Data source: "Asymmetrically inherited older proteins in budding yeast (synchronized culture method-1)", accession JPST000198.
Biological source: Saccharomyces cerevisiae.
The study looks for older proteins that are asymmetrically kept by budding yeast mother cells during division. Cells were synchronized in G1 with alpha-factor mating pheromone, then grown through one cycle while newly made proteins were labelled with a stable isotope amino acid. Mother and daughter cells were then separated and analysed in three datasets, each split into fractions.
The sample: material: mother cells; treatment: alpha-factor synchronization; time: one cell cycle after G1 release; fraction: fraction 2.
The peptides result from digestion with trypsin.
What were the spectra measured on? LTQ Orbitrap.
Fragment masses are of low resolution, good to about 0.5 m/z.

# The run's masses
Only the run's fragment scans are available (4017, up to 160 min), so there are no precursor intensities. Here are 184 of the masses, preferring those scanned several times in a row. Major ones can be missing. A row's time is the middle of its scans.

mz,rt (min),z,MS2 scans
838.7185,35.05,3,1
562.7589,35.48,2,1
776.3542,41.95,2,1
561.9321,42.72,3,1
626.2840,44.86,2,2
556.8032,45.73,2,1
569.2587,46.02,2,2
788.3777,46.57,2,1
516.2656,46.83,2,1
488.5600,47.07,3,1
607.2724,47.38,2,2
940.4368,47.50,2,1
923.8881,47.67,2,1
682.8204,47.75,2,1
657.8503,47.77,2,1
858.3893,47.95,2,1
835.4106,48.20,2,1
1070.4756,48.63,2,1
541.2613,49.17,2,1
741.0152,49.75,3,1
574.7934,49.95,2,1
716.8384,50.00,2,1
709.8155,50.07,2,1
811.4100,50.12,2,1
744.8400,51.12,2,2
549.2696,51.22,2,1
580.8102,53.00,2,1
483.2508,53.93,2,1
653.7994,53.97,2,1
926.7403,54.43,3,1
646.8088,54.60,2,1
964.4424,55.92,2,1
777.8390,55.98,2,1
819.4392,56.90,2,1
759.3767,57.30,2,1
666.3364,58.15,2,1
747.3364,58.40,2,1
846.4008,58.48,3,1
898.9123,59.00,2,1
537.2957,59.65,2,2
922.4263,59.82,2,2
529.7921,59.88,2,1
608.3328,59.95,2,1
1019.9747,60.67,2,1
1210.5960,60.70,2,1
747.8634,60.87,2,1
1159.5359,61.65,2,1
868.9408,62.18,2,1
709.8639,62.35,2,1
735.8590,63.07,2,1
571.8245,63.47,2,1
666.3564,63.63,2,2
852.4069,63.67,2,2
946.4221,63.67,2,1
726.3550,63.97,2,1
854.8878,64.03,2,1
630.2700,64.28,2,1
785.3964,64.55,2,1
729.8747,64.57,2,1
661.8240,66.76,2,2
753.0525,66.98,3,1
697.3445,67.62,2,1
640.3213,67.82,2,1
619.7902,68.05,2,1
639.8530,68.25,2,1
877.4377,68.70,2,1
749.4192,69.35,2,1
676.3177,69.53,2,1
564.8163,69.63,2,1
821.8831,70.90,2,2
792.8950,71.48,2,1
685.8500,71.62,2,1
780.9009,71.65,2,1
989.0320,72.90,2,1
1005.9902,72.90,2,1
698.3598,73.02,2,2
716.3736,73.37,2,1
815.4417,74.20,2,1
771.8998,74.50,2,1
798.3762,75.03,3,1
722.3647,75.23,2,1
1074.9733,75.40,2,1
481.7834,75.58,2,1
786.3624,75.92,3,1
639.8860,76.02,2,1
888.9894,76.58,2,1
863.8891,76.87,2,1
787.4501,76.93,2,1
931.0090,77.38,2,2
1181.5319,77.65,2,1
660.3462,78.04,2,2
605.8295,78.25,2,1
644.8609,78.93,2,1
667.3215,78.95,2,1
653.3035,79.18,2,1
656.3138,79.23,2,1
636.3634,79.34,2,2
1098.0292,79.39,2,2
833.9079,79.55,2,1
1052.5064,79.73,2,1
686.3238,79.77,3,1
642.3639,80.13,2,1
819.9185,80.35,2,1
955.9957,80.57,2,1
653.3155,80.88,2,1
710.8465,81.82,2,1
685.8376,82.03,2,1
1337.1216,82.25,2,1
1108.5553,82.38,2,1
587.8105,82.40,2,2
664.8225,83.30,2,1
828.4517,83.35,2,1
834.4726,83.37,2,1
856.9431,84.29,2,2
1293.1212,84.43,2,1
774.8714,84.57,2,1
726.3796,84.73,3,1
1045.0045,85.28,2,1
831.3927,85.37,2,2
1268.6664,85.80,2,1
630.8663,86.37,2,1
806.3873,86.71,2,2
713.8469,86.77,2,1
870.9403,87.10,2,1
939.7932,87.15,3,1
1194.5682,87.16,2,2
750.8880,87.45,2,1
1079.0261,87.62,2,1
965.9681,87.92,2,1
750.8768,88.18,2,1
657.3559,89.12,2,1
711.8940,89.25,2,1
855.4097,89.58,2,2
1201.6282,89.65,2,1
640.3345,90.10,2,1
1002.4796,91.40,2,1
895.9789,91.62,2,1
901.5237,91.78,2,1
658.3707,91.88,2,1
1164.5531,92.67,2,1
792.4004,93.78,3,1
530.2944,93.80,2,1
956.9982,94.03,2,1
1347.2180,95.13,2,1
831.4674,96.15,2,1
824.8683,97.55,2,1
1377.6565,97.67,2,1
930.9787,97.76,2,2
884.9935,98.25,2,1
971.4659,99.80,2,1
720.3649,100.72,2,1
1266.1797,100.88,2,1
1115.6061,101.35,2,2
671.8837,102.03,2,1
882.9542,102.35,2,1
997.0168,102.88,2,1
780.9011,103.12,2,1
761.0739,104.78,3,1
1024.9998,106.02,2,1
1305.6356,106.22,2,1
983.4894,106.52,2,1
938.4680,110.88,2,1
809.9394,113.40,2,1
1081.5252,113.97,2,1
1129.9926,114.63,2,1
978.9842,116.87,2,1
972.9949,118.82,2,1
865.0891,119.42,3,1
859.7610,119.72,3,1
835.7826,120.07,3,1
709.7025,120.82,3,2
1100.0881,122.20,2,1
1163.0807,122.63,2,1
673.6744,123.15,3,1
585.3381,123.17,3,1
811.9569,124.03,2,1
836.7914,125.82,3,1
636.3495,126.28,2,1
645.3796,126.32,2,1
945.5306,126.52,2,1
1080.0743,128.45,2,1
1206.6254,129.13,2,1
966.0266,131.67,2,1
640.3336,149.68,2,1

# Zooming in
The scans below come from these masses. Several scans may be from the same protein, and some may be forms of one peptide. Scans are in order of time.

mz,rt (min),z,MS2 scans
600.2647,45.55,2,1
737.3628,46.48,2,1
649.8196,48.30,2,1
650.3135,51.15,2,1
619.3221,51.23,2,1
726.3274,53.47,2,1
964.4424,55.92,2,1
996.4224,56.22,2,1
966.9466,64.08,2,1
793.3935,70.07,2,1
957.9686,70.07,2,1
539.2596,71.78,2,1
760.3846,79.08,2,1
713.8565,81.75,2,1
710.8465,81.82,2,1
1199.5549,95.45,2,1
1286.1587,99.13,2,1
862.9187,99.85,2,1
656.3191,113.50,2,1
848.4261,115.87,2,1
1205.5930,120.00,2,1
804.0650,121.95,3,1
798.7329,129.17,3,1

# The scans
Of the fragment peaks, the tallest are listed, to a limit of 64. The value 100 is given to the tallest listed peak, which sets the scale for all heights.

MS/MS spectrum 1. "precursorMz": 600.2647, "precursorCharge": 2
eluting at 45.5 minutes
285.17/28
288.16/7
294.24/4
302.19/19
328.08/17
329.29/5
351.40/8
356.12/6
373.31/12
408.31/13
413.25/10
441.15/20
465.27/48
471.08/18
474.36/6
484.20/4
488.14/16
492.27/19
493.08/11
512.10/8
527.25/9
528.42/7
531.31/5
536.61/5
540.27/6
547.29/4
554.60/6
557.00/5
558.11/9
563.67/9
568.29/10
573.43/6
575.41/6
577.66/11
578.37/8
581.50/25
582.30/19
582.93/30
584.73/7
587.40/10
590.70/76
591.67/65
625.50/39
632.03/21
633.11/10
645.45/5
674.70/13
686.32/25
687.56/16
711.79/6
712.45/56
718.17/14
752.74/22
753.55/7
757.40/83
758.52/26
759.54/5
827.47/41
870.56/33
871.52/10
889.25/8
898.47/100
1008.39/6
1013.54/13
Assigned peaks:
- 294.24: y2 +LR(+6.02)
- 351.40: y3 +G
- 408.31: y4 +G
- 465.27: y5 +G
- 625.50: y6 +C(+57.02)
- 712.45: y7 +S
- 827.47: y8 +D
- 898.47: y9 +A
- 1013.54: y10 +D
- 302.19: b2 +WD
- 373.31: b3 +A
- 488.14: b4 +D
- 575.41: b5 +S
- 547.29: a5
Plausible peptides: {"WDADSC(+57.02)GGGLR(+6.02)": "99%"}
Protein: Mannan endo-1,6-alpha-mannosidase DCW1 (DCW1, P36091)

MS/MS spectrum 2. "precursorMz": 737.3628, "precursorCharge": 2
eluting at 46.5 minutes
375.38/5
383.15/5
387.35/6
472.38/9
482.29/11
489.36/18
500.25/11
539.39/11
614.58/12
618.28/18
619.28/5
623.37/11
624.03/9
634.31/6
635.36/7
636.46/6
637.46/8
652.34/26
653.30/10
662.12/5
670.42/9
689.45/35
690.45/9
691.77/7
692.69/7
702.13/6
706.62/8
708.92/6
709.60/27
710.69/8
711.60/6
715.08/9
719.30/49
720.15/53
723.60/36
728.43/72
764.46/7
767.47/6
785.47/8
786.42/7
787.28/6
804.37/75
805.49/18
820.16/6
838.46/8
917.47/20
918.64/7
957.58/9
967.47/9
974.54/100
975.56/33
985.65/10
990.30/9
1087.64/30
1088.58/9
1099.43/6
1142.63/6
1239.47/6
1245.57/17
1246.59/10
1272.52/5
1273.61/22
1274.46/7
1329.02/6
Assigned peaks:
- 375.38: y3 +NNK
- 489.36: y4 +N
- 618.28: y5 +E
- 689.45: y6 +A
- 804.37: y7 +D
- 917.47: y8 +L
- 974.54: y9 +G
- 1087.64: y10 +L
- 1245.57: y12 +GT
- 623.37: y12 2+
- 387.35: b4
- 500.25: b5 +L
- 670.42: b7 +GL
- 785.47: b8 +D
- 985.65: b10 +AE
- 1099.43: b11 +N
- 614.58: y12-H2O 2+
- 482.29: b5-H2O
- 539.39: b6-H2O
- 652.34: b7-H2O
- 767.47: b8-H2O
- 838.46: b9-H2O
- 967.47: b10-H2O
- 472.38: a5
- 957.58: y9-NH3 or a10
- 728.43: parent-H2O 2+
- 619.28: y5 iso1
- 653.30: b7-H2O iso1
- 690.45: y6 iso1
- 805.49: y7 iso1
- 918.64: y8 iso1
- 975.56: y9 iso1
- 1088.58: y10 iso1
- 1246.59: y12 iso1
Plausible peptides: {"VEGTLGLDAENNNK": "99%"}
Protein: GTP-binding protein RHB1 (RHB1, P25378)

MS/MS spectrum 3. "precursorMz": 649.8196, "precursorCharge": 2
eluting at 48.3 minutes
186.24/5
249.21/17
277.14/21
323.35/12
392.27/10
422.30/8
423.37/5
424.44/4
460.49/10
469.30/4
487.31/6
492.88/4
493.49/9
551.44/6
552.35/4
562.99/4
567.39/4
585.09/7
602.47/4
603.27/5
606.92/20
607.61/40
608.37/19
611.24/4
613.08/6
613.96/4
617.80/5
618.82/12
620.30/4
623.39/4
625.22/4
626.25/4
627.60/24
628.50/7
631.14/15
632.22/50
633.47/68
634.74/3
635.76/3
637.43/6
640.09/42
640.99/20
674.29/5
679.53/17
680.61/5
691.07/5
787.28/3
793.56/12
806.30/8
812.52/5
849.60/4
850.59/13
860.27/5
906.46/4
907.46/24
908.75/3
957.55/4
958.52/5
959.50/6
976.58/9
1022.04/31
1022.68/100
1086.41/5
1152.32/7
Assigned peaks:
- 323.35: y3 +GLK(+6.02)
- 422.30: y4 +V
- 493.49: y5 +A
- 679.53: y7 +AD
- 793.56: y8 +N
- 850.59: y9 +G
- 907.46: y10 +G
- 1022.68: y11 +D
- 277.14: b2 +FE
- 392.27: b3 +D
- 620.30: b6 +GGN
- 806.30: b8 +AD
- 976.58: b10 +AV
- 603.27: b6-NH3
- 674.29: b7-NH3
- 860.27: b9-NH3
- 958.52: b10-H2O
- 959.50: b10-NH3
- 249.21: a2
- 680.61: y7 iso1
Plausible peptides: {"FEDGGNADAVGLK(+6.02)": "99%"}
Protein: [NU+] prion formation protein 1 (NEW1, Q08972)

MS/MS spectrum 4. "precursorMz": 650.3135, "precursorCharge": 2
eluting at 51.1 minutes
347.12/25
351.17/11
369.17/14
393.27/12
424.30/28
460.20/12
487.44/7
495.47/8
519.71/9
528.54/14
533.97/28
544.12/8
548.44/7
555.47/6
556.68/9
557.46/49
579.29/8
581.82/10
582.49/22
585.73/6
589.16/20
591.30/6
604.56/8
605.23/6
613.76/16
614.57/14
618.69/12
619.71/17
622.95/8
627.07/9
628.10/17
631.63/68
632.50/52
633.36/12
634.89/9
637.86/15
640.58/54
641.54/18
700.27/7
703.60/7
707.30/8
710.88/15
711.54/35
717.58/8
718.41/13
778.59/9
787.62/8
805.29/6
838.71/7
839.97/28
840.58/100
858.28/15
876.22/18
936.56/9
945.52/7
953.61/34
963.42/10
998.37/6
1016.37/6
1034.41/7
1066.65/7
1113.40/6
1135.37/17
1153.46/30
Assigned peaks:
- 424.30: y4
- 495.47: y5 +A
- 582.49: y6 +S
- 711.54: y7 +E
- 840.58: y8 +E
- 953.61: y9 +I
- 1113.40: y10 +C(+57.02)
- 557.46: y10 2+
- 347.12: b3 +ADC(+57.02)
- 460.20: b4 +I
- 589.16: b5 +E
- 718.41: b6 +E
- 805.29: b7 +S
- 876.22: b8 +A
- 963.42: b9 +S
- 1034.41: b10 +A
- 936.56: y9-NH3
- 700.27: b6-H2O
- 858.28: b8-H2O
- 945.52: b9-H2O
- 1016.37: b10-H2O
Plausible peptides: {"ADC(+57.02)IEESASALK(+6.02)": "99%"}
Protein: Probable GTPase-activating protein GYL1 (GYL1, Q04322)

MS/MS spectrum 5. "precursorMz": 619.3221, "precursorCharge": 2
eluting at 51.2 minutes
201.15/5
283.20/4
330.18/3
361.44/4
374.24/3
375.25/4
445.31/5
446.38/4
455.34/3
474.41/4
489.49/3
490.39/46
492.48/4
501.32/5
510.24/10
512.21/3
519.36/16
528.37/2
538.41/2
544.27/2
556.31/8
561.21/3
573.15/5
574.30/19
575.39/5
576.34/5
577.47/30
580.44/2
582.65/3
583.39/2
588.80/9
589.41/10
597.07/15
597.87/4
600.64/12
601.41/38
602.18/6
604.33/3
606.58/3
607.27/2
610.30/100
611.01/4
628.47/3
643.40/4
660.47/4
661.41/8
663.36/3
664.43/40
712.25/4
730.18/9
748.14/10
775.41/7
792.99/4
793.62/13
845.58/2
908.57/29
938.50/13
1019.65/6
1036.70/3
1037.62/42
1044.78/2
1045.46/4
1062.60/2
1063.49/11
Assigned peaks:
- 490.39: y4
- 577.47: y5 +S
- 664.43: y6 +S
- 793.62: y7 +E
- 908.57: y8 +D
- 1037.62: y9 +E
- 519.36: y9 2+
- 201.15: b2 +SI
- 330.18: b3 +E
- 445.31: b4 +D
- 574.30: b5 +E
- 661.41: b6 +S
- 845.58: b8 +SP
- 1019.65: y9-H2O
- 556.31: b5-H2O
- 643.40: b6-H2O
- 610.30: parent-H2O 2+
- 575.39: b5 iso1
Plausible peptides: {"SIEDESSPLVR(+6.02)": "99%"}
Protein: tRNA (guanosine(18)-2'-O)-methyltransferase (TRM3, Q07527)

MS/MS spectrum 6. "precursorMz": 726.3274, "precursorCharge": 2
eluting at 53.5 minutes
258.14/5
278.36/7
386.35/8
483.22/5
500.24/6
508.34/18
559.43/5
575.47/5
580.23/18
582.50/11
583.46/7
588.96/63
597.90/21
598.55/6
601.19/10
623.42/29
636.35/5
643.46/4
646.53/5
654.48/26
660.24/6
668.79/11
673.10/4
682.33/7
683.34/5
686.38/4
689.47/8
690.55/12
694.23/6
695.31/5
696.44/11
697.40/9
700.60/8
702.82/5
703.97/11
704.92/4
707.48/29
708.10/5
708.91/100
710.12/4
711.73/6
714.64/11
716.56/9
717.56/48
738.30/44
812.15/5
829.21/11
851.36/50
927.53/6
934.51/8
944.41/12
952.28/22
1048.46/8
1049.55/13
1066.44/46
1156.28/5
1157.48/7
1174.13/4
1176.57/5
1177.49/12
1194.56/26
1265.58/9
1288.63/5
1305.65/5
Assigned peaks:
- 278.36: y2 +MK
- 508.34: y4 +TE
- 623.42: y5 +D
- 738.30: y6 +D
- 851.36: y7 +I
- 952.28: y8 +T
- 1066.44: y9 +N
- 1194.56: y10 +Q
- 597.90: y10 2+
- 1265.58: y11 +A
- 258.14: b2 +WA
- 386.35: b3 +Q
- 500.24: b4 +N
- 601.19: b5 +T
- 829.21: b7 +ID
- 944.41: b8 +D
- 1305.65: b11 +TEM
- 934.51: y8-H2O
- 1048.46: y9-H2O
- 1049.55: y9-NH3
- 1176.57: y10-H2O
- 1177.49: y10-NH3
- 588.96: y10-H2O 2+
- 483.22: b4-NH3
- 696.44: b6-H2O
- 927.53: b8-NH3
- 1157.48: b10-NH3
- 1288.63: b11-NH3
- 686.38: a6
- 717.56: parent-H2O 2+
Plausible peptides: {"WAQNTIDDTEMK": "99%"}
Protein: Protein MLP2 (MLP2, P40457)

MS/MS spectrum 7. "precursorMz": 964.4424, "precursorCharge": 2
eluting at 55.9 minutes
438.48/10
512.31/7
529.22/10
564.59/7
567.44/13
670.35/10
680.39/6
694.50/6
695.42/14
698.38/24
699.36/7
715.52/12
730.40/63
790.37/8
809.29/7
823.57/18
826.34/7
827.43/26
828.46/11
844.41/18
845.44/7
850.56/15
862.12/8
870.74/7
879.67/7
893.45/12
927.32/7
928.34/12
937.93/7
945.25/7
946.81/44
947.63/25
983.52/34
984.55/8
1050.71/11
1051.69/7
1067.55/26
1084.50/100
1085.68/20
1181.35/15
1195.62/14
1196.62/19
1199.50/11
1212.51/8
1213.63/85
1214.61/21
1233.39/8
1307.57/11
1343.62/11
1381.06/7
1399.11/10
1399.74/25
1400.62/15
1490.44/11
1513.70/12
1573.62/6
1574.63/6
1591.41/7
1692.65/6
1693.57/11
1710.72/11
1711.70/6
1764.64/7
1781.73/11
Assigned peaks:
- 438.48: y4
- 567.44: y5 +E
- 695.42: y6 +Q
- 823.57: y7 +Q
- 983.52: y8 +C(+57.02)
- 1084.50: y9 +T
- 1213.63: y10 +E
- 1399.74: y11 +W
- 1513.70: y12 +N
- 879.67: y14 2+ +DE
- 529.22: b5
- 715.52: b6 +W
- 844.41: b7 +E
- 1233.39: b10 +TC(+57.02)Q
- 1067.55: y9-NH3
- 1195.62: y10-H2O
- 1196.62: y10-NH3
- 512.31: b5-NH3
- 698.38: b6-NH3
- 826.34: b7-H2O
- 827.43: b7-NH3
- 927.32: b8-H2O
- 928.34: b8-NH3
- 1343.62: b11-H2O
- 1573.62: b13-H2O
- 699.36: b6-NH3 iso1
- 828.46: b7-NH3 iso1
- 845.44: b7 iso1
- 984.55: y8 iso1
- 1085.68: y9 iso1
- 1214.61: y10 iso1
- 1400.62: y11 iso1
Plausible peptides: {"VADENWETC(+57.02)QQETLAK(+6.02)": "99%"}
Protein: THO complex subunit MFT1 (MFT1, P33441)

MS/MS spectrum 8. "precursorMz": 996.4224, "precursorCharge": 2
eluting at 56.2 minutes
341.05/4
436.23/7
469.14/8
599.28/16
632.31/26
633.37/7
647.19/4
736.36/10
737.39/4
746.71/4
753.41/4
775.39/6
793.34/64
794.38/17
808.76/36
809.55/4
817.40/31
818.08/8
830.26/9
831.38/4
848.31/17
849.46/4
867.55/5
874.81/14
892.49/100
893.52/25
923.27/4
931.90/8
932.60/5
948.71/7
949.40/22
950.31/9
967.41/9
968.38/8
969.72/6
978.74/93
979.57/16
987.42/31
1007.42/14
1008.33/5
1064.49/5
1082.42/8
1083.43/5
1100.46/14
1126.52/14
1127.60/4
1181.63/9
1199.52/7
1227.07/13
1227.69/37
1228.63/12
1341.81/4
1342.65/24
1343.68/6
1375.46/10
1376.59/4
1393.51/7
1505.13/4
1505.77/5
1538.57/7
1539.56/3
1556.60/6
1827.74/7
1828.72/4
Assigned peaks:
- 1126.52: y9
- 1227.69: y10 +T
- 1342.65: y11 +D
- 1505.77: y12 +Y
- 753.41: y12 2+
- 817.40: y13 2+ +Q
- 874.81: y14 2+ +D
- 931.90: y15 2+ +N
- 808.76: y13-H2O 2+
- 341.05: b3-H2O
- 469.14: b4-H2O
- 632.31: b5-H2O
- 848.31: b7-H2O
- 987.42: parent-H2O 2+
- 1127.60: y9 iso1
- 1228.63: y10 iso1
- 1343.68: y11 iso1
Plausible peptides: {"ENDQYDTLDVGHYC(+57.02)EK(+6.02)": "99%"}
Protein: Clathrin heavy chain (CHC1, P22137)

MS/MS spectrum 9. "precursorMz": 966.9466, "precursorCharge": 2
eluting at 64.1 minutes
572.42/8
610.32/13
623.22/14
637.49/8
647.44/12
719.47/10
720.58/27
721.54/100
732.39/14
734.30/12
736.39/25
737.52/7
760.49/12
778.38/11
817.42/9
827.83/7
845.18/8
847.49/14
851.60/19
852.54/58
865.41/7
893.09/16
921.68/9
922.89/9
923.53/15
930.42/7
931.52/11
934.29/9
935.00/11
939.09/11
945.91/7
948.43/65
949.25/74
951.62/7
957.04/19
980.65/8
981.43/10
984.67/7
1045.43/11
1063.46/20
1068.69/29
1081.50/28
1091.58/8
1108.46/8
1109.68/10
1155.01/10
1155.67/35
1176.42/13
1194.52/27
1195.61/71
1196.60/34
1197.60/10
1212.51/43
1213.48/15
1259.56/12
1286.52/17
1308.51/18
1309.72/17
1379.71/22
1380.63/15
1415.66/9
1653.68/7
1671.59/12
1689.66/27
Assigned peaks:
- 721.54: y7
- 852.54: y8 +M
- 1068.69: y10 +SE
- 1155.67: y11 +S
- 1415.66: y13 +EM
- 647.44: b6
- 778.38: b7 +M
- 865.41: b8 +S
- 1081.50: b10 +SE
- 1212.51: b11 +M
- 760.49: b7-H2O
- 847.49: b8-H2O
- 1063.46: b10-H2O
- 1194.52: b11-H2O
- 1213.48: b11 iso1
Plausible peptides: {"EITSSEMSSEMPSSSLPK(+6.02)": "90%"}
Protein: Protein SPA2 (SPA2, P23201)

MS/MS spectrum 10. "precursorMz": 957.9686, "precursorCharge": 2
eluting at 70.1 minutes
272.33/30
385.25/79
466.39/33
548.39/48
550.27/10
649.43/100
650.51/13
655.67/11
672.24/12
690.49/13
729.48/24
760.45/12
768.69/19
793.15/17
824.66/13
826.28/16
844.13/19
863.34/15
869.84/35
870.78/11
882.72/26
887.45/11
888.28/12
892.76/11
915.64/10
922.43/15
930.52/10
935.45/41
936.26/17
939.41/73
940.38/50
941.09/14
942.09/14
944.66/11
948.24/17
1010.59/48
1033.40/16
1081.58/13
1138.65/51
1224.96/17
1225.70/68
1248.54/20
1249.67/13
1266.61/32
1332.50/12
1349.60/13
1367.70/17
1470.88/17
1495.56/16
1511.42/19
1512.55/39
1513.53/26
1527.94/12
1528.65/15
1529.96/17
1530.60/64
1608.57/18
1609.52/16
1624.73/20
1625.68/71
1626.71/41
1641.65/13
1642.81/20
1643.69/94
Assigned peaks:
- 768.69: y6
- 882.72: y7 +N
- 1010.59: y8 +Q
- 1081.58: y9 +A
- 1138.65: y10 +G
- 1225.70: y11 +S
- 1470.88: y13 +NM
- 844.13: y15 2+ +TD
- 690.49: b6
- 1033.40: b10
- 672.24: b6-H2O
- 760.45: b7-NH3
- 887.45: b9-H2O
- 888.28: b9-NH3
Plausible peptides: {"IDTDNMSGAQNLTYIPR(+6.02)": "99%"}
Protein: Transcription initiation factor IIB (SUA7, P29055)

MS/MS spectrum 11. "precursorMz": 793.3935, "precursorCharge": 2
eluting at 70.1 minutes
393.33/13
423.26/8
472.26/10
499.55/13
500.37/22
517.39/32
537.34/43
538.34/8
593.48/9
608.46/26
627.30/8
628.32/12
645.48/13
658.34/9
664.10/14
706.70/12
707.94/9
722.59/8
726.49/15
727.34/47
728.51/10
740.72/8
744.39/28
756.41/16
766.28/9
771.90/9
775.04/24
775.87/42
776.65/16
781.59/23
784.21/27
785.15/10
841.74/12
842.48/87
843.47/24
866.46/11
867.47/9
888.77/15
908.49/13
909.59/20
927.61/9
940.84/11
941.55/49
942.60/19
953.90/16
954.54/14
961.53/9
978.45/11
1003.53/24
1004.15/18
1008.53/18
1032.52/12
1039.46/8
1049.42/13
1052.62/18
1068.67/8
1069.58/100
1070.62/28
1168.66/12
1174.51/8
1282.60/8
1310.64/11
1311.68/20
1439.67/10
Assigned peaks:
- 842.48: y7
- 941.55: y8 +V
- 1069.58: y9 +Q
- 1168.66: y10 +V
- 1282.60: y11 +N
- 517.39: b5
- 744.39: b7 +QV
- 1052.62: y9-NH3
- 627.30: b6-H2O
- 628.32: b6-NH3
- 954.54: b9-H2O
- 727.34: y6 or b7-NH3
- 843.47: y7 iso1
- 942.60: y8 iso1
- 1070.62: y9 iso1
Plausible peptides: {"SSENVQVDLANFEK(+6.02)": "99%"}
Protein: 5'-3' exoribonuclease 1 (XRN1, P22147)

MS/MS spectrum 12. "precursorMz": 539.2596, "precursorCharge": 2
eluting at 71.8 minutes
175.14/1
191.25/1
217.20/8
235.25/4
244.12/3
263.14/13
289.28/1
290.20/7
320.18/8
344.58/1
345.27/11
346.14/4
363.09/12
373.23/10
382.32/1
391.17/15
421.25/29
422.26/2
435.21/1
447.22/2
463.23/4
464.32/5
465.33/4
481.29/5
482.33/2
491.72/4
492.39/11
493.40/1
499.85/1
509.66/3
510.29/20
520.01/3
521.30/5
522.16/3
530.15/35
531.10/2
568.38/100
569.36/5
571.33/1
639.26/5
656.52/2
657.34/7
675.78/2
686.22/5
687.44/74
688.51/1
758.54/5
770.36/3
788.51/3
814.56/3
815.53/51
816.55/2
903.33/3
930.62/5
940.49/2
Assigned peaks:
- 687.44: y5
- 758.54: y6 +A
- 815.53: y7 +G
- 930.62: y8 +D
- 263.14: b2 +FD
- 320.18: b3 +G
- 391.17: b4 +A
- 373.23: b4-H2O
- 235.25: a2
- 530.15: parent-H2O 2+
- 688.51: y5 iso1
- 816.55: y7 iso1
Plausible peptides: {"FDGALFMDR(+6.02)": "90%"}
Protein: Serine/arginine (SR)-type shuttling mRNA binding protein GBP2 (GBP2, P25555)

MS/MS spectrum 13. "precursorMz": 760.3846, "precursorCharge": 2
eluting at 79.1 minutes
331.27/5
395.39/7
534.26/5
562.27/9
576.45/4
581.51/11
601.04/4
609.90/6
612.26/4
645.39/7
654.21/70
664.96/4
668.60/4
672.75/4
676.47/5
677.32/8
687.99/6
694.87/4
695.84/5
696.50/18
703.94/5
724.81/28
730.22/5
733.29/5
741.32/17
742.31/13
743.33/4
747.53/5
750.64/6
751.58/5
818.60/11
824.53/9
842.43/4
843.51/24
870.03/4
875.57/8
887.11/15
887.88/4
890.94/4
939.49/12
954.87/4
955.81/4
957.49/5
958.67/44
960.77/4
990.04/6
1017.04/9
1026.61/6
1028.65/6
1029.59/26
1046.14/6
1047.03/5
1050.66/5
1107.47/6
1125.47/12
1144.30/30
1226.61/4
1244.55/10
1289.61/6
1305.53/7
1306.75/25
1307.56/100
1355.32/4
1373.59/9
Assigned peaks:
- 395.39: y3 +LEK(+6.02)
- 581.51: y5 +SV
- 696.50: y6 +D
- 843.51: y7 +F
- 958.67: y8 +D
- 1029.59: y9 +A
- 1144.30: y10 +D
- 1307.56: y11 +Y
- 654.21: y11 2+
- 703.94: y12 2+ +V
- 562.27: b5
- 677.32: b6 +D
- 824.53: b7 +F
- 939.49: b8 +D
- 1026.61: b9 +S
- 1125.47: b10 +V
- 1289.61: y11-H2O
- 1107.47: b10-H2O
- 534.26: a5
Plausible peptides: {"IVYDADFDSVLEK(+6.02)": "99%"}
Protein: Clustered mitochondria protein 1 (CLU1, Q03690)

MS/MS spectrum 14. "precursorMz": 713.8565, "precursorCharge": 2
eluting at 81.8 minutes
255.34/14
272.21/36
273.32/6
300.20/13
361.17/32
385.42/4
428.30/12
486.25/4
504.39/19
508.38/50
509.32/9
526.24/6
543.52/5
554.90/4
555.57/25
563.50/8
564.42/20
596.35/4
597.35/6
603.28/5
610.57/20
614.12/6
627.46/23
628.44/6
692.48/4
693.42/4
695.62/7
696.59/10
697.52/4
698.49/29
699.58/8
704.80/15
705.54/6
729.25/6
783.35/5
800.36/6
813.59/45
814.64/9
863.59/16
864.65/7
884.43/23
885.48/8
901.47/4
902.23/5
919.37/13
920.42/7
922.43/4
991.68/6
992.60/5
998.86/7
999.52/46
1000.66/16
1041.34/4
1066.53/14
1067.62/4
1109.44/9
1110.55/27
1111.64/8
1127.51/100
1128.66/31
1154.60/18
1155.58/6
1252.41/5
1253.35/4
Assigned peaks:
- 627.46: y5
- 698.49: y6 +A
- 813.59: y7 +D
- 884.43: y8 +A
- 999.52: y9 +D
- 1127.51: y10 +Q
- 564.42: y10 2+
- 300.20: b2 +WI
- 428.30: b3 +Q
- 729.25: b6 +DAD
- 800.36: b7 +A
- 1109.44: y10-H2O
- 1110.55: y10-NH3
- 555.57: y10-H2O 2+
- 526.24: b4-NH3
- 596.35: b5-H2O
- 597.35: b5-NH3
- 783.35: b7-NH3
- 272.21: a2
- 704.80: parent-H2O 2+
- 628.44: y5 iso1
- 699.58: y6 iso1
- 814.64: y7 iso1
- 1000.66: y9 iso1
- 1111.64: y10-NH3 iso1
- 1128.66: y10 iso1
Plausible peptides: {"WIQDADALFGER(+6.02)": "99%"}
Protein: Ribonucleoside-diphosphate reductase small chain 1 (RNR2, P09938)

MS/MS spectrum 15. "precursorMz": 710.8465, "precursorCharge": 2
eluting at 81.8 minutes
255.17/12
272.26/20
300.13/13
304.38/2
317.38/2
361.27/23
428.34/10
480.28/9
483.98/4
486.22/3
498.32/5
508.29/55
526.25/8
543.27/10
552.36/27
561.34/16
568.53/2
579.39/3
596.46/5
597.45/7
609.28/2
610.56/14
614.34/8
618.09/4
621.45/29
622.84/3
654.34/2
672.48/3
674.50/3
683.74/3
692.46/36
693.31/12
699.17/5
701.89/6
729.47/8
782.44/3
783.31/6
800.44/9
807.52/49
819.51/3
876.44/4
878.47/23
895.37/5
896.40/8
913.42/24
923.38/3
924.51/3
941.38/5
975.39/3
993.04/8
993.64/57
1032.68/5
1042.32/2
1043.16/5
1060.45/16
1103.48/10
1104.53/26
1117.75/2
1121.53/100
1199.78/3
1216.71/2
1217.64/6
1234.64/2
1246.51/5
Relative to scan 14, this peptide measures about 6.02 Da lighter. Recurring here: that scan's b2, b3, b6 and b7. Moved by the same mass: scan 14's y5 to 621.45, y6 to 692.46, y7 to 807.52, y8 to 878.47, y9 to 993.64.
Assigned peaks:
- 304.38: y2 +ER
- 361.27: y3 +G
- 508.29: y4 +F
- 621.45: y5 +L
- 692.46: y6 +A
- 807.52: y7 +D
- 878.47: y8 +A
- 993.64: y9 +D
- 1121.53: y10 +Q
- 561.34: y10 2+
- 1234.64: y11 +I
- 618.09: y11 2+
- 300.13: b2 +WI
- 428.34: b3 +Q
- 543.27: b4 +D
- 614.34: b5 +A
- 729.47: b6 +D
- 800.44: b7 +A
- 913.42: b8 +L
- 1060.45: b9 +F
- 1117.75: b10 +G
- 1246.51: b11 +E
- 674.50: y6-H2O
- 975.39: y9-H2O
- 1103.48: y10-H2O
- 1104.53: y10-NH3
- 552.36: y10-H2O 2+
- 1216.71: y11-H2O
- 1217.64: y11-NH3
- 526.25: b4-NH3
- 596.46: b5-H2O
- 597.45: b5-NH3
- 782.44: b7-H2O
- 783.31: b7-NH3
- 895.37: b8-H2O
- 896.40: b8-NH3
- 272.26: a2
- 701.89: parent-H2O 2+
- 693.31: y6 iso1
Plausible peptides: {"WIQDADALFGER": "99%"}
Protein: Ribonucleoside-diphosphate reductase small chain 1 (RNR2, P09938)

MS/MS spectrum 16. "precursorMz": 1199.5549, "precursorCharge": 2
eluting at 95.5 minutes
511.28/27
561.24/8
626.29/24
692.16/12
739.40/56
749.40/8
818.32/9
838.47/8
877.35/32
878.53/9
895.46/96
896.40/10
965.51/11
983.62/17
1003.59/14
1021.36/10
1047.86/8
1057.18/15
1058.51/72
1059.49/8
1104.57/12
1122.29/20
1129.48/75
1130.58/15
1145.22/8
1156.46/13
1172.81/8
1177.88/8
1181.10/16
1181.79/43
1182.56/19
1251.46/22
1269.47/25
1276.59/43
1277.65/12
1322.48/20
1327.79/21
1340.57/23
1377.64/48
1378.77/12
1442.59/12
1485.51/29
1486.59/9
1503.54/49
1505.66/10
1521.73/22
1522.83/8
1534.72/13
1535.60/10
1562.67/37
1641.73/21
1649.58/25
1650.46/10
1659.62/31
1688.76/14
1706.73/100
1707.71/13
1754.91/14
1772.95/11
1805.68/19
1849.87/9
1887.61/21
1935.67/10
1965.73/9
Assigned peaks:
- 511.28: y4
- 626.29: y5 +D
- 739.40: y6 +L
- 838.47: y7 +V
- 895.46: y8 +G
- 1058.51: y9 +Y
- 1129.48: y10 +A
- 1276.59: y11 +F
- 1377.64: y12 +T
- 1505.66: y13 +Q
- 1562.67: y14 +G
- 1649.58: y15 +S
- 1706.73: y16 +G
- 1805.68: y17 +V
- 1965.73: y18 +C(+57.02)
- 983.62: y18 2+
- 1057.18: y19 2+ +F
- 692.16: b6
- 749.40: b7 +G
- 1021.36: b10 +SGQ
- 1122.29: b11 +T
- 1269.47: b12 +F
- 1340.57: b13 +A
- 1503.54: b14 +Y
- 1659.62: b16 +GV
- 1772.95: b17 +L
- 1887.61: b18 +D
- 877.35: y8-H2O
- 1688.76: y16-H2O
- 1047.86: y19-H2O 2+
- 818.32: b8-H2O
- 1251.46: b12-H2O
- 1322.48: b13-H2O
- 1485.51: b14-H2O
- 1641.73: b16-H2O
- 1104.57: y20-H2O 2+ or b11-H2O
- 878.53: y8-H2O iso1
- 896.40: y8 iso1
- 1059.49: y9 iso1
- 1130.58: y10 iso1
- 1277.65: y11 iso1
- 1378.77: y12 iso1
- 1650.46: y15 iso1
- 1707.71: y16 iso1
Plausible peptides: {"GDIFC(+57.02)VGSGQTFAYGVLDSNYK": "99%"}
Protein: Proteasome subunit beta type-5 (PRE2, P30656)

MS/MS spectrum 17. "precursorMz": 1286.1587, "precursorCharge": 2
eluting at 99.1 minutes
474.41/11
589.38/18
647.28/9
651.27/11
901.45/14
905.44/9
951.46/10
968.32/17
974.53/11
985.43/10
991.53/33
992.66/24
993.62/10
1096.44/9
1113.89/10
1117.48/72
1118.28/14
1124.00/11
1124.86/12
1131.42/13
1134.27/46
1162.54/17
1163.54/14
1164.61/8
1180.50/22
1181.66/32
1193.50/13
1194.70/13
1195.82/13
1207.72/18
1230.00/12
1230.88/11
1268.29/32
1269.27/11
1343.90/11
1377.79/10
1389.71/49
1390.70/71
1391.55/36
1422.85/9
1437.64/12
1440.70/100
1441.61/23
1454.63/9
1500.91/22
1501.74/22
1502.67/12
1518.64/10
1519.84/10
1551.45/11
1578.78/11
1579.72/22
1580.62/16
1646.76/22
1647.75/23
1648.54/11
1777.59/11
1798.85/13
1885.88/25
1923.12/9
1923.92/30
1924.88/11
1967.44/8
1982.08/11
Assigned peaks:
- 474.41: y4
- 901.45: y8
- 1117.48: y10 +TD
- 1343.90: y12 +LI
- 1440.70: y13 +P
- 1798.85: y16 +TEQ
- 1885.88: y17 +S
- 1131.42: b11
- 1454.63: b14 +PLI
- 985.43: b10-H2O
- 1437.64: b14-NH3
- 1441.61: y13 iso1
Plausible peptides: {"QVGSNSLSTEQPLITDAQDLVDLK": "90%"}
Protein: Twinfilin-1 (TWF1, P53250)

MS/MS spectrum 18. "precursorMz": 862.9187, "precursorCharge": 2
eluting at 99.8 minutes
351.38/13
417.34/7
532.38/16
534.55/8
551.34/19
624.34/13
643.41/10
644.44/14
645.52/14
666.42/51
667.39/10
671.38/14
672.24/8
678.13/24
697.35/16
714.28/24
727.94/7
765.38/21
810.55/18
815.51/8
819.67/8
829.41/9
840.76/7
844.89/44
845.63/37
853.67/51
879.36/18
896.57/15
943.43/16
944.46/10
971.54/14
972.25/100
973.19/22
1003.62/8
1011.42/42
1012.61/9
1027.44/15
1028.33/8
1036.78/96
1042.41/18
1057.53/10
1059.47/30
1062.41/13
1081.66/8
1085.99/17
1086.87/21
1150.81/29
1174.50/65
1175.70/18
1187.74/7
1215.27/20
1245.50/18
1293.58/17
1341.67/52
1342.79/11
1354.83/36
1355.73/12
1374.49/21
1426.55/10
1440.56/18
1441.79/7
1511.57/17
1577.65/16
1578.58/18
Assigned peaks: no assignments
Plausible peptides: no reliable match

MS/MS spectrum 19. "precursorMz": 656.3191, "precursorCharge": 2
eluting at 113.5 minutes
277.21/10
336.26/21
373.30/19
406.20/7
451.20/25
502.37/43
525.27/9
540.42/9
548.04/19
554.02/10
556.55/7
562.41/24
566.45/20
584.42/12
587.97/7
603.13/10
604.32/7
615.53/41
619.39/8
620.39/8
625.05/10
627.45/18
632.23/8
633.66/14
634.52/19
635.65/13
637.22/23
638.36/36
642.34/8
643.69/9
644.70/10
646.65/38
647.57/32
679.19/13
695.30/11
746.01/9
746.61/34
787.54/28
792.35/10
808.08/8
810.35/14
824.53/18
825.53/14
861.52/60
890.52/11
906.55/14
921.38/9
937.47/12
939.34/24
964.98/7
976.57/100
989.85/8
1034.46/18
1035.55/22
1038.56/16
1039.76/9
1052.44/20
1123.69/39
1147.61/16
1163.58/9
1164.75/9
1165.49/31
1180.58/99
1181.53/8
Assigned peaks:
- 373.30: y3 +LLK
- 502.37: y4 +E
- 615.53: y5 +L
- 746.61: y6 +M
- 861.52: y7 +D
- 976.57: y8 +D
- 1123.69: y9 +F
- 562.41: y9 2+
- 1180.58: y10 +G
- 336.26: b3 +MGF
- 451.20: b4 +D
- 810.35: b7 +DML
- 939.34: b8 +E
- 1052.44: b9 +L
- 1165.49: b10 +L
- 1163.58: y10-NH3
- 679.19: b6-H2O
- 792.35: b7-H2O
- 921.38: b8-H2O
- 1034.46: b9-H2O
- 1147.61: b10-H2O
- 1181.53: y10 iso1
Plausible peptides: {"MGFDDMLELLK": "99%"}
Protein: Probable GTPase-activating protein GYL1 (GYL1, Q04322)

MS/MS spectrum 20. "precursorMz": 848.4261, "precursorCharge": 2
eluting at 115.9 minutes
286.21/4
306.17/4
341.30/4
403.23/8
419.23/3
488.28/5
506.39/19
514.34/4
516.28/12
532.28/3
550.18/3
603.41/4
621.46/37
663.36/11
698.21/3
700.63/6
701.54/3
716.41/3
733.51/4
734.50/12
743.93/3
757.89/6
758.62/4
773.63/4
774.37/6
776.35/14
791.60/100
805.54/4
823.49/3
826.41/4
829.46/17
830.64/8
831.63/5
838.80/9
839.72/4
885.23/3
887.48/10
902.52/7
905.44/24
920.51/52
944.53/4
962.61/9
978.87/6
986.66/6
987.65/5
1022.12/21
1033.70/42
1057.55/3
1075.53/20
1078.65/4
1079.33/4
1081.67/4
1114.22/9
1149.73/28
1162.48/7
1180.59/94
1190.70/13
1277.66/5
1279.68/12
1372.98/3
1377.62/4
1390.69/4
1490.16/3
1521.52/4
Assigned peaks:
- 306.17: y2 +MR
- 419.23: y3 +I
- 506.39: y4 +S
- 621.46: y5 +D
- 734.50: y6 +I
- 791.60: y7 +G
- 920.51: y8 +E
- 1033.70: y9 +L
- 1180.59: y10 +F
- 1279.68: y11 +V
- 286.21: b3 +IGD
- 516.28: b5 +MV
- 663.36: b6 +F
- 776.35: b7 +L
- 905.44: b8 +E
- 962.61: b9 +G
- 1075.53: b10 +I
- 1190.70: b11 +D
- 1277.66: b12 +S
- 1390.69: b13 +I
- 603.41: y5-H2O
- 716.41: y6-H2O
- 774.37: y7-NH3
- 902.52: y8-H2O
- 758.62: b7-H2O
- 887.48: b8-H2O
- 944.53: b9-H2O
- 1057.55: b10-H2O
Plausible peptides: {"IGDMVFLEGIDSIMR": "99%"}
Protein: Probable GTPase-activating protein GYL1 (GYL1, Q04322)

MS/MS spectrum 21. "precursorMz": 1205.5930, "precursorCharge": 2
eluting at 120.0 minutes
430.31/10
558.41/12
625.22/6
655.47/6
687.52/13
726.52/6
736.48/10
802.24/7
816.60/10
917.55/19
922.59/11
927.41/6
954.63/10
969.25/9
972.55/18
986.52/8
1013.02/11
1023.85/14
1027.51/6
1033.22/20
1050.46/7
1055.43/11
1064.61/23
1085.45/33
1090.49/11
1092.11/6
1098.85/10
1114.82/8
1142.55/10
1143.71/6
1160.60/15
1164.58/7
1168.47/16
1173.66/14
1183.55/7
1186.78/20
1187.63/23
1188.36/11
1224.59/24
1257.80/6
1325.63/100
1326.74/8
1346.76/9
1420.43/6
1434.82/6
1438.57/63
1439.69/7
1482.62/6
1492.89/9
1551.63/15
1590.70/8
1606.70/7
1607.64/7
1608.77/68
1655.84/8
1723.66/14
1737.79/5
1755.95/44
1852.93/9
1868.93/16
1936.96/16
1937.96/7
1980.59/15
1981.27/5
Assigned peaks:
- 430.31: y4
- 558.41: y5 +Q
- 687.52: y6 +E
- 816.60: y7 +E
- 917.55: y8 +T
- 1064.61: y9 +M(+15.99)
- 1224.59: y10 +C(+57.02)
- 1325.63: y11 +T
- 1438.57: y12 +L
- 1551.63: y13 +L
- 1608.77: y14 +G
- 1755.95: y15 +F
- 1868.93: y16 +I
- 1033.22: y18 2+ +PV
- 1098.85: y19 2+ +M
- 655.47: b6
- 802.24: b7 +F
- 972.55: b9 +GL
- 1085.45: b10 +L
- 1186.78: b11 +T
- 1346.76: b12 +C(+57.02)
- 1723.66: b15 +M(+15.99)TE
- 1852.93: b16 +E
- 1590.70: y14-H2O
- 1737.79: y15-H2O
- 954.63: b9-H2O
- 1326.74: y11 iso1
- 1439.69: y12 iso1
Plausible peptides: {"VDMPVIFGLLTC(+57.02)M(+15.99)TEEQALAR": "99%"}
Protein: 6,7-dimethyl-8-ribityllumazine synthase (RIB4, P50861)

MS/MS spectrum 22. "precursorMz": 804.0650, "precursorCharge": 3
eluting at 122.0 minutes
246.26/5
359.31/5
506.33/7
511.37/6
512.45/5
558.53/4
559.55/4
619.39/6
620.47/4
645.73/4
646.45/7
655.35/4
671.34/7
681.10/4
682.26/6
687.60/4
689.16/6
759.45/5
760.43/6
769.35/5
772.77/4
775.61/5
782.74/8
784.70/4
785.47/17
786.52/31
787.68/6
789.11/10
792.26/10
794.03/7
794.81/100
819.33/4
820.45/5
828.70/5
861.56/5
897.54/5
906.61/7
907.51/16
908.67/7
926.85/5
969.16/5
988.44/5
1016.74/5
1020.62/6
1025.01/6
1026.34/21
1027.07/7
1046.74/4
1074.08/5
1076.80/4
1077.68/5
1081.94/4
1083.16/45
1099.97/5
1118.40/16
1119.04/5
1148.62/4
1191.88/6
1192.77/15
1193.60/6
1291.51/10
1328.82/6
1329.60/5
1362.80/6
Assigned peaks:
- 246.26: y2 +AR
- 359.31: y3 +L
- 655.35: y11 2+
- 1025.01: y18 2+
- 671.34: b6
- 988.44: b9 +FGL
- 1362.80: b12 +LTC(+57.02)
- 1026.34: b18 2+
- 1083.16: b19 2+ +L
- 1118.40: b20 2+ +A
- 1291.51: y11-H2O
- 789.11: b14-H2O 2+
Plausible peptides: {"VDM(+15.99)PVIFGLLTC(+57.02)MTEEQALAR": "85%", "none of these": "15%"}
Protein: 6,7-dimethyl-8-ribityllumazine synthase (RIB4, P50861)

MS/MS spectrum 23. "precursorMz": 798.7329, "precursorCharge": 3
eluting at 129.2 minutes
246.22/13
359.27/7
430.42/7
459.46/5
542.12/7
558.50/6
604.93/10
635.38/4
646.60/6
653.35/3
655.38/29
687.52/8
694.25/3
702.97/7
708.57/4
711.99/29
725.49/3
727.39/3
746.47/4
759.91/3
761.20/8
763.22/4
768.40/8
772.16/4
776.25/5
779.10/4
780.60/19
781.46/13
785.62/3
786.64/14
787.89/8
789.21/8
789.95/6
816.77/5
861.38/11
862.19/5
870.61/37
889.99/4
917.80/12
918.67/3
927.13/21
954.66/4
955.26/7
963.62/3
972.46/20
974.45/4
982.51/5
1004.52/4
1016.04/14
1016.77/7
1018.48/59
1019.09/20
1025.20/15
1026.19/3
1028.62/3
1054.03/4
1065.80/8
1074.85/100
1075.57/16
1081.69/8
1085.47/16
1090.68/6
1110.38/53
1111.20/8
Relative to scan 21, the neutral mass is about 15.99 Da lighter. The peaks in common include scan 21's b9, b10, y5 and y6. Shifted by that mass, divided by the ion's charge: that scan's y18 2+ to 1025.20, y19 2+ to 1090.68.
Assigned peaks:
- 246.22: y2 +AR
- 359.27: y3 +L
- 558.50: y5 +QA
- 687.52: y6 +E
- 604.93: y10 2+
- 711.99: y12 2+ +LT
- 768.40: y13 2+ +L
- 870.61: y15 2+ +FG
- 927.13: y16 2+ +I
- 1025.20: y18 2+ +PV
- 1090.68: y19 2+ +M
- 972.46: b9
- 1085.47: b10 +L
- 789.95: b14 2+
- 1018.48: b18 2+
- 1074.85: b19 2+ +L
- 1110.38: b20 2+ +A
- 861.38: y15-H2O 2+
- 1016.04: y18-H2O 2+
- 655.38: b6 or y11 2+
Plausible peptides: {"VDMPVIFGLLTC(+57.02)MTEEQALAR": "99%"}
Protein: 6,7-dimethyl-8-ribityllumazine synthase (RIB4, P50861)

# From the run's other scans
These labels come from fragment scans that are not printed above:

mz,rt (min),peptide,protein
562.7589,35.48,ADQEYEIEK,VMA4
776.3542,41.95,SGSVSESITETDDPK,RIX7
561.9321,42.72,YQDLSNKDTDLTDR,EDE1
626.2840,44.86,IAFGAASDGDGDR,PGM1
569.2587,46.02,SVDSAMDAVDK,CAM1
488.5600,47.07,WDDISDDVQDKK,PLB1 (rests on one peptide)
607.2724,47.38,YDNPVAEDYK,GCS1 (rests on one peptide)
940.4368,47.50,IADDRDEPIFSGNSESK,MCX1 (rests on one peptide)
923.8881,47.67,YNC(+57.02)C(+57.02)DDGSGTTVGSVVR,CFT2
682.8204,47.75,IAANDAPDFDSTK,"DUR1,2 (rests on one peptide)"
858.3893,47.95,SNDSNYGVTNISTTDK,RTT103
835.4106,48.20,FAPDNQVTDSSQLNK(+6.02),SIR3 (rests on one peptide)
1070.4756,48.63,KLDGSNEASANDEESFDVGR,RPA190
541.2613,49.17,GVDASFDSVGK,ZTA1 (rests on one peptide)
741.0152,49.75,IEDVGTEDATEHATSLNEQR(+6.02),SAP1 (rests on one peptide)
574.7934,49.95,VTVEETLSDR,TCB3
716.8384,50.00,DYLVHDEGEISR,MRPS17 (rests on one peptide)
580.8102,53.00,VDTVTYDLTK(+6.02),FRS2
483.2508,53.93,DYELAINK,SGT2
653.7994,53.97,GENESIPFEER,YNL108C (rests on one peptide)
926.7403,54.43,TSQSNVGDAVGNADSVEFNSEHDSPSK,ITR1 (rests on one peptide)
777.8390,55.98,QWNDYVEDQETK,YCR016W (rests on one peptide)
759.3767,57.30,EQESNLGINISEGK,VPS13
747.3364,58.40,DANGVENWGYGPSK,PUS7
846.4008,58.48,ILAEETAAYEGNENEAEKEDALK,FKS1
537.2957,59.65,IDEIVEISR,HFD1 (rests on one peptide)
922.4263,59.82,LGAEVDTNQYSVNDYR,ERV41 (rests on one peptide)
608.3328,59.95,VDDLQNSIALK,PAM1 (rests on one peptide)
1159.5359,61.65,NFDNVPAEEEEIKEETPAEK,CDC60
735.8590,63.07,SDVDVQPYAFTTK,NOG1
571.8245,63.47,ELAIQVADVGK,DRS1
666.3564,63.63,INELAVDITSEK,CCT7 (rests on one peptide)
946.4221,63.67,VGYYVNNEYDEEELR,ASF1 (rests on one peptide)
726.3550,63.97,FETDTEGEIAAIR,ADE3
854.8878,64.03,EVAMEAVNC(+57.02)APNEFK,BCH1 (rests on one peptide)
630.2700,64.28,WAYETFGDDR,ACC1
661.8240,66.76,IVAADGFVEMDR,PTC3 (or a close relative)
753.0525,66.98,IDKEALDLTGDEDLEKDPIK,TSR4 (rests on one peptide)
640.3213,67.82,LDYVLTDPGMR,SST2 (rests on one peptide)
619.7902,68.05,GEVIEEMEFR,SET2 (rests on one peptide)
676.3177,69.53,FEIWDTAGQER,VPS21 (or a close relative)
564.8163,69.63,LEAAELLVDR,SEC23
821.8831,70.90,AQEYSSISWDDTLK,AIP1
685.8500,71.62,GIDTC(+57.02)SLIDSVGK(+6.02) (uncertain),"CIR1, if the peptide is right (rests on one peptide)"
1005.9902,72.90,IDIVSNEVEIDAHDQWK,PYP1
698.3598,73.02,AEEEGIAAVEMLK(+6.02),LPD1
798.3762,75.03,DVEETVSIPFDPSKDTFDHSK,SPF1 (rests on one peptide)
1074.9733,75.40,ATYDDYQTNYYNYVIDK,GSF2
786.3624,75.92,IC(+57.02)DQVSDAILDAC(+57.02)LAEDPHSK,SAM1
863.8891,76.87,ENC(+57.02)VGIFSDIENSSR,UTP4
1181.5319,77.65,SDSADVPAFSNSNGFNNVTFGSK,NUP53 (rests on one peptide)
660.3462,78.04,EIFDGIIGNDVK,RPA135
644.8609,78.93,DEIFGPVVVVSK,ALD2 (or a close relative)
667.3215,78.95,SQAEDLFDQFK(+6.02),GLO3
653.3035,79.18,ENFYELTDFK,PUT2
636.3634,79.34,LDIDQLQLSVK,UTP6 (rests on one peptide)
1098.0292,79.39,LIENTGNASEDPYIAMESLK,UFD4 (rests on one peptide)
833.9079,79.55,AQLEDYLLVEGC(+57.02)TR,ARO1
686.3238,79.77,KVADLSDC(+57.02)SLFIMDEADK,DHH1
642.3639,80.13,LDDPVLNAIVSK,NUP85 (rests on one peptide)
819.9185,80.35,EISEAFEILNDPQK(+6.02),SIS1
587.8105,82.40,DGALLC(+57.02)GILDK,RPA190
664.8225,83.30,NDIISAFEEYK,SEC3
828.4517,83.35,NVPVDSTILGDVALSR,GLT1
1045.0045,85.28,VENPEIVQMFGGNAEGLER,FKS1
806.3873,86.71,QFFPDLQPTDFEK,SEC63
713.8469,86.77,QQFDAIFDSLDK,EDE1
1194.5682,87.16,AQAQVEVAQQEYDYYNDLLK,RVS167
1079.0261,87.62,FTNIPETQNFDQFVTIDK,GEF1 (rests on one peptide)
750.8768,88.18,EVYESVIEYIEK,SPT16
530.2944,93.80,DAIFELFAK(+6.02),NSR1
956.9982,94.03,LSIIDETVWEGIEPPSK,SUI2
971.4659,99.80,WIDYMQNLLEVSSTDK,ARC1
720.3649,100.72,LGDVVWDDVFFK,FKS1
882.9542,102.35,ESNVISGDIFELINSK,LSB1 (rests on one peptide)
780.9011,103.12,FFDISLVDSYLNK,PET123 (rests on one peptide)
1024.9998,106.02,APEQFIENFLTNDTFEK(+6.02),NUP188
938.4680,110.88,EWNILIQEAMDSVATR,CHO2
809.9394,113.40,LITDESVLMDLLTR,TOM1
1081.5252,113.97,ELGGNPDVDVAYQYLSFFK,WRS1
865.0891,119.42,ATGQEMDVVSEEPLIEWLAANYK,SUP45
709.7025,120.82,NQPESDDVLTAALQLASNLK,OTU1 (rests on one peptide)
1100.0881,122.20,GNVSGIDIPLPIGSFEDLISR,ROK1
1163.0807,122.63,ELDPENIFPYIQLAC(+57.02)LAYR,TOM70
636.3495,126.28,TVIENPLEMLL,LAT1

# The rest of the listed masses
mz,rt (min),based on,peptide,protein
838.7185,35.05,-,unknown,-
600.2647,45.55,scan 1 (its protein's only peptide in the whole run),WDADSC(+57.02)GGGLR(+6.02),DCW1 (rests on one peptide)
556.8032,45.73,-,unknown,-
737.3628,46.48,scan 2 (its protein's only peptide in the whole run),VEGTLGLDAENNNK,RHB1 (rests on one peptide)
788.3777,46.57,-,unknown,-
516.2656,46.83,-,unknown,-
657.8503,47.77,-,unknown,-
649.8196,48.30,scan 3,FEDGGNADAVGLK(+6.02),NEW1
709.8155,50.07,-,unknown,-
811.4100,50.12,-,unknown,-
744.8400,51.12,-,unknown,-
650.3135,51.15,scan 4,ADC(+57.02)IEESASALK(+6.02),GYL1
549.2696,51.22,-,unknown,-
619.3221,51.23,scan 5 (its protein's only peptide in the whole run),SIEDESSPLVR(+6.02),TRM3 (rests on one peptide)
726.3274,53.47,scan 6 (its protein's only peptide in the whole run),WAQNTIDDTEMK,MLP2 (rests on one peptide)
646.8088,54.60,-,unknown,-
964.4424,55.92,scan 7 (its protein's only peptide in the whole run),VADENWETC(+57.02)QQETLAK(+6.02),MFT1 (rests on one peptide)
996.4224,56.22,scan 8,ENDQYDTLDVGHYC(+57.02)EK(+6.02),CHC1
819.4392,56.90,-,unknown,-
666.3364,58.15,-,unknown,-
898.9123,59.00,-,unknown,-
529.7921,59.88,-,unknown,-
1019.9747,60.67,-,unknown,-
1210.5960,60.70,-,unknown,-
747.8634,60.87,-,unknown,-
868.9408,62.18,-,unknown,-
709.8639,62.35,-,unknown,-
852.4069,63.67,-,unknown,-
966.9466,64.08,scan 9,EITSSEMSSEMPSSSLPK(+6.02),SPA2
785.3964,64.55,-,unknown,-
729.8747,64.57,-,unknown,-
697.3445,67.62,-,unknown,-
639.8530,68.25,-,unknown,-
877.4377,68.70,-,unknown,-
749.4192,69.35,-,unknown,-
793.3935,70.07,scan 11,SSENVQVDLANFEK(+6.02),XRN1
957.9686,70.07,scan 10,IDTDNMSGAQNLTYIPR(+6.02),SUA7
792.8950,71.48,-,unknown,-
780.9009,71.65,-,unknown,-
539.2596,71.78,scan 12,FDGALFMDR(+6.02),GBP2
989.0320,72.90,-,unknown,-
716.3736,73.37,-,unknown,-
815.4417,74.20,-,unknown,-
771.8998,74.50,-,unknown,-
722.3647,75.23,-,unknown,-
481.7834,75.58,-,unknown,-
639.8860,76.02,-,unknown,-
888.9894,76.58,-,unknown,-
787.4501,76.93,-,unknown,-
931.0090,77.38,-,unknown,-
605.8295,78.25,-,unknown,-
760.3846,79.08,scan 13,IVYDADFDSVLEK(+6.02),CLU1
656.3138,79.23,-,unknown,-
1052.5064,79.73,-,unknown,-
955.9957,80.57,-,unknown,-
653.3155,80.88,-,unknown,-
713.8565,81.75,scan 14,WIQDADALFGER(+6.02),RNR2
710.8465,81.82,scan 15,WIQDADALFGER,RNR2
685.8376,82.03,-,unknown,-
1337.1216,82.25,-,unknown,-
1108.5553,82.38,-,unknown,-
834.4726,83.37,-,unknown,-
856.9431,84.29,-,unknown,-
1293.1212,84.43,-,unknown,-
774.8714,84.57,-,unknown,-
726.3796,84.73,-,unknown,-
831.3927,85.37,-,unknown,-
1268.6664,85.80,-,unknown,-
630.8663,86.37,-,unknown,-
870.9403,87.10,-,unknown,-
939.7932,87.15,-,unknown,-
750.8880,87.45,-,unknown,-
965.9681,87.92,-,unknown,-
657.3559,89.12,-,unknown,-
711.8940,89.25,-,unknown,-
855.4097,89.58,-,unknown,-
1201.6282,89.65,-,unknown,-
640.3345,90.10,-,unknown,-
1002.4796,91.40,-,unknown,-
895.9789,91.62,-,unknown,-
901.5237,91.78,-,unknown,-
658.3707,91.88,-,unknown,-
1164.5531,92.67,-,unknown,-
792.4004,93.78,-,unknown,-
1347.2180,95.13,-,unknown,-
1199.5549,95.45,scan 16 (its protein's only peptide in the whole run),GDIFC(+57.02)VGSGQTFAYGVLDSNYK,PRE2 (rests on one peptide)
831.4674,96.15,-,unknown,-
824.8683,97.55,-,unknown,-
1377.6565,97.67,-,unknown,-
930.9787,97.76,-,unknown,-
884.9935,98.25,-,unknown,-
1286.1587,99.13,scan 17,QVGSNSLSTEQPLITDAQDLVDLK,TWF1
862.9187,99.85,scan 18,unknown,-
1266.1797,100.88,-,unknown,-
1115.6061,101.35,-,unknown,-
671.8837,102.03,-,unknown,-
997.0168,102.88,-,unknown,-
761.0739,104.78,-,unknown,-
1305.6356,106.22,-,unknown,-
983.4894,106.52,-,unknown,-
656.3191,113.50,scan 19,MGFDDMLELLK,GYL1
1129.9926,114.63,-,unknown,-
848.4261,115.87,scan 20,IGDMVFLEGIDSIMR,GYL1
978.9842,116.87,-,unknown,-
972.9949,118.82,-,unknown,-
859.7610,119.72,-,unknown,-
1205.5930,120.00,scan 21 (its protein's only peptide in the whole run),VDMPVIFGLLTC(+57.02)M(+15.99)TEEQALAR,RIB4 (rests on one peptide)
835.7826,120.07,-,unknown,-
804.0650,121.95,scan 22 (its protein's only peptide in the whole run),VDM(+15.99)PVIFGLLTC(+57.02)MTEEQALAR,RIB4 (rests on one peptide)
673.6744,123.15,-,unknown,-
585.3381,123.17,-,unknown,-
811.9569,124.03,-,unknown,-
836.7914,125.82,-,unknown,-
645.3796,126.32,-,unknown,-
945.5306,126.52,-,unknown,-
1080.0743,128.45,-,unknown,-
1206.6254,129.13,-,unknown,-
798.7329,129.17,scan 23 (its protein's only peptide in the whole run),VDMPVIFGLLTC(+57.02)MTEEQALAR,RIB4 (rests on one peptide)
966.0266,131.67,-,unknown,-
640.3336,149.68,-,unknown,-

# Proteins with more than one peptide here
- Scans 4, 19 and 20: 3 peptides of Probable GTPase-activating protein GYL1 (GYL1, Q04322). These scans cover residues 131-142, 469-483 and 499-509 of its 720 residues.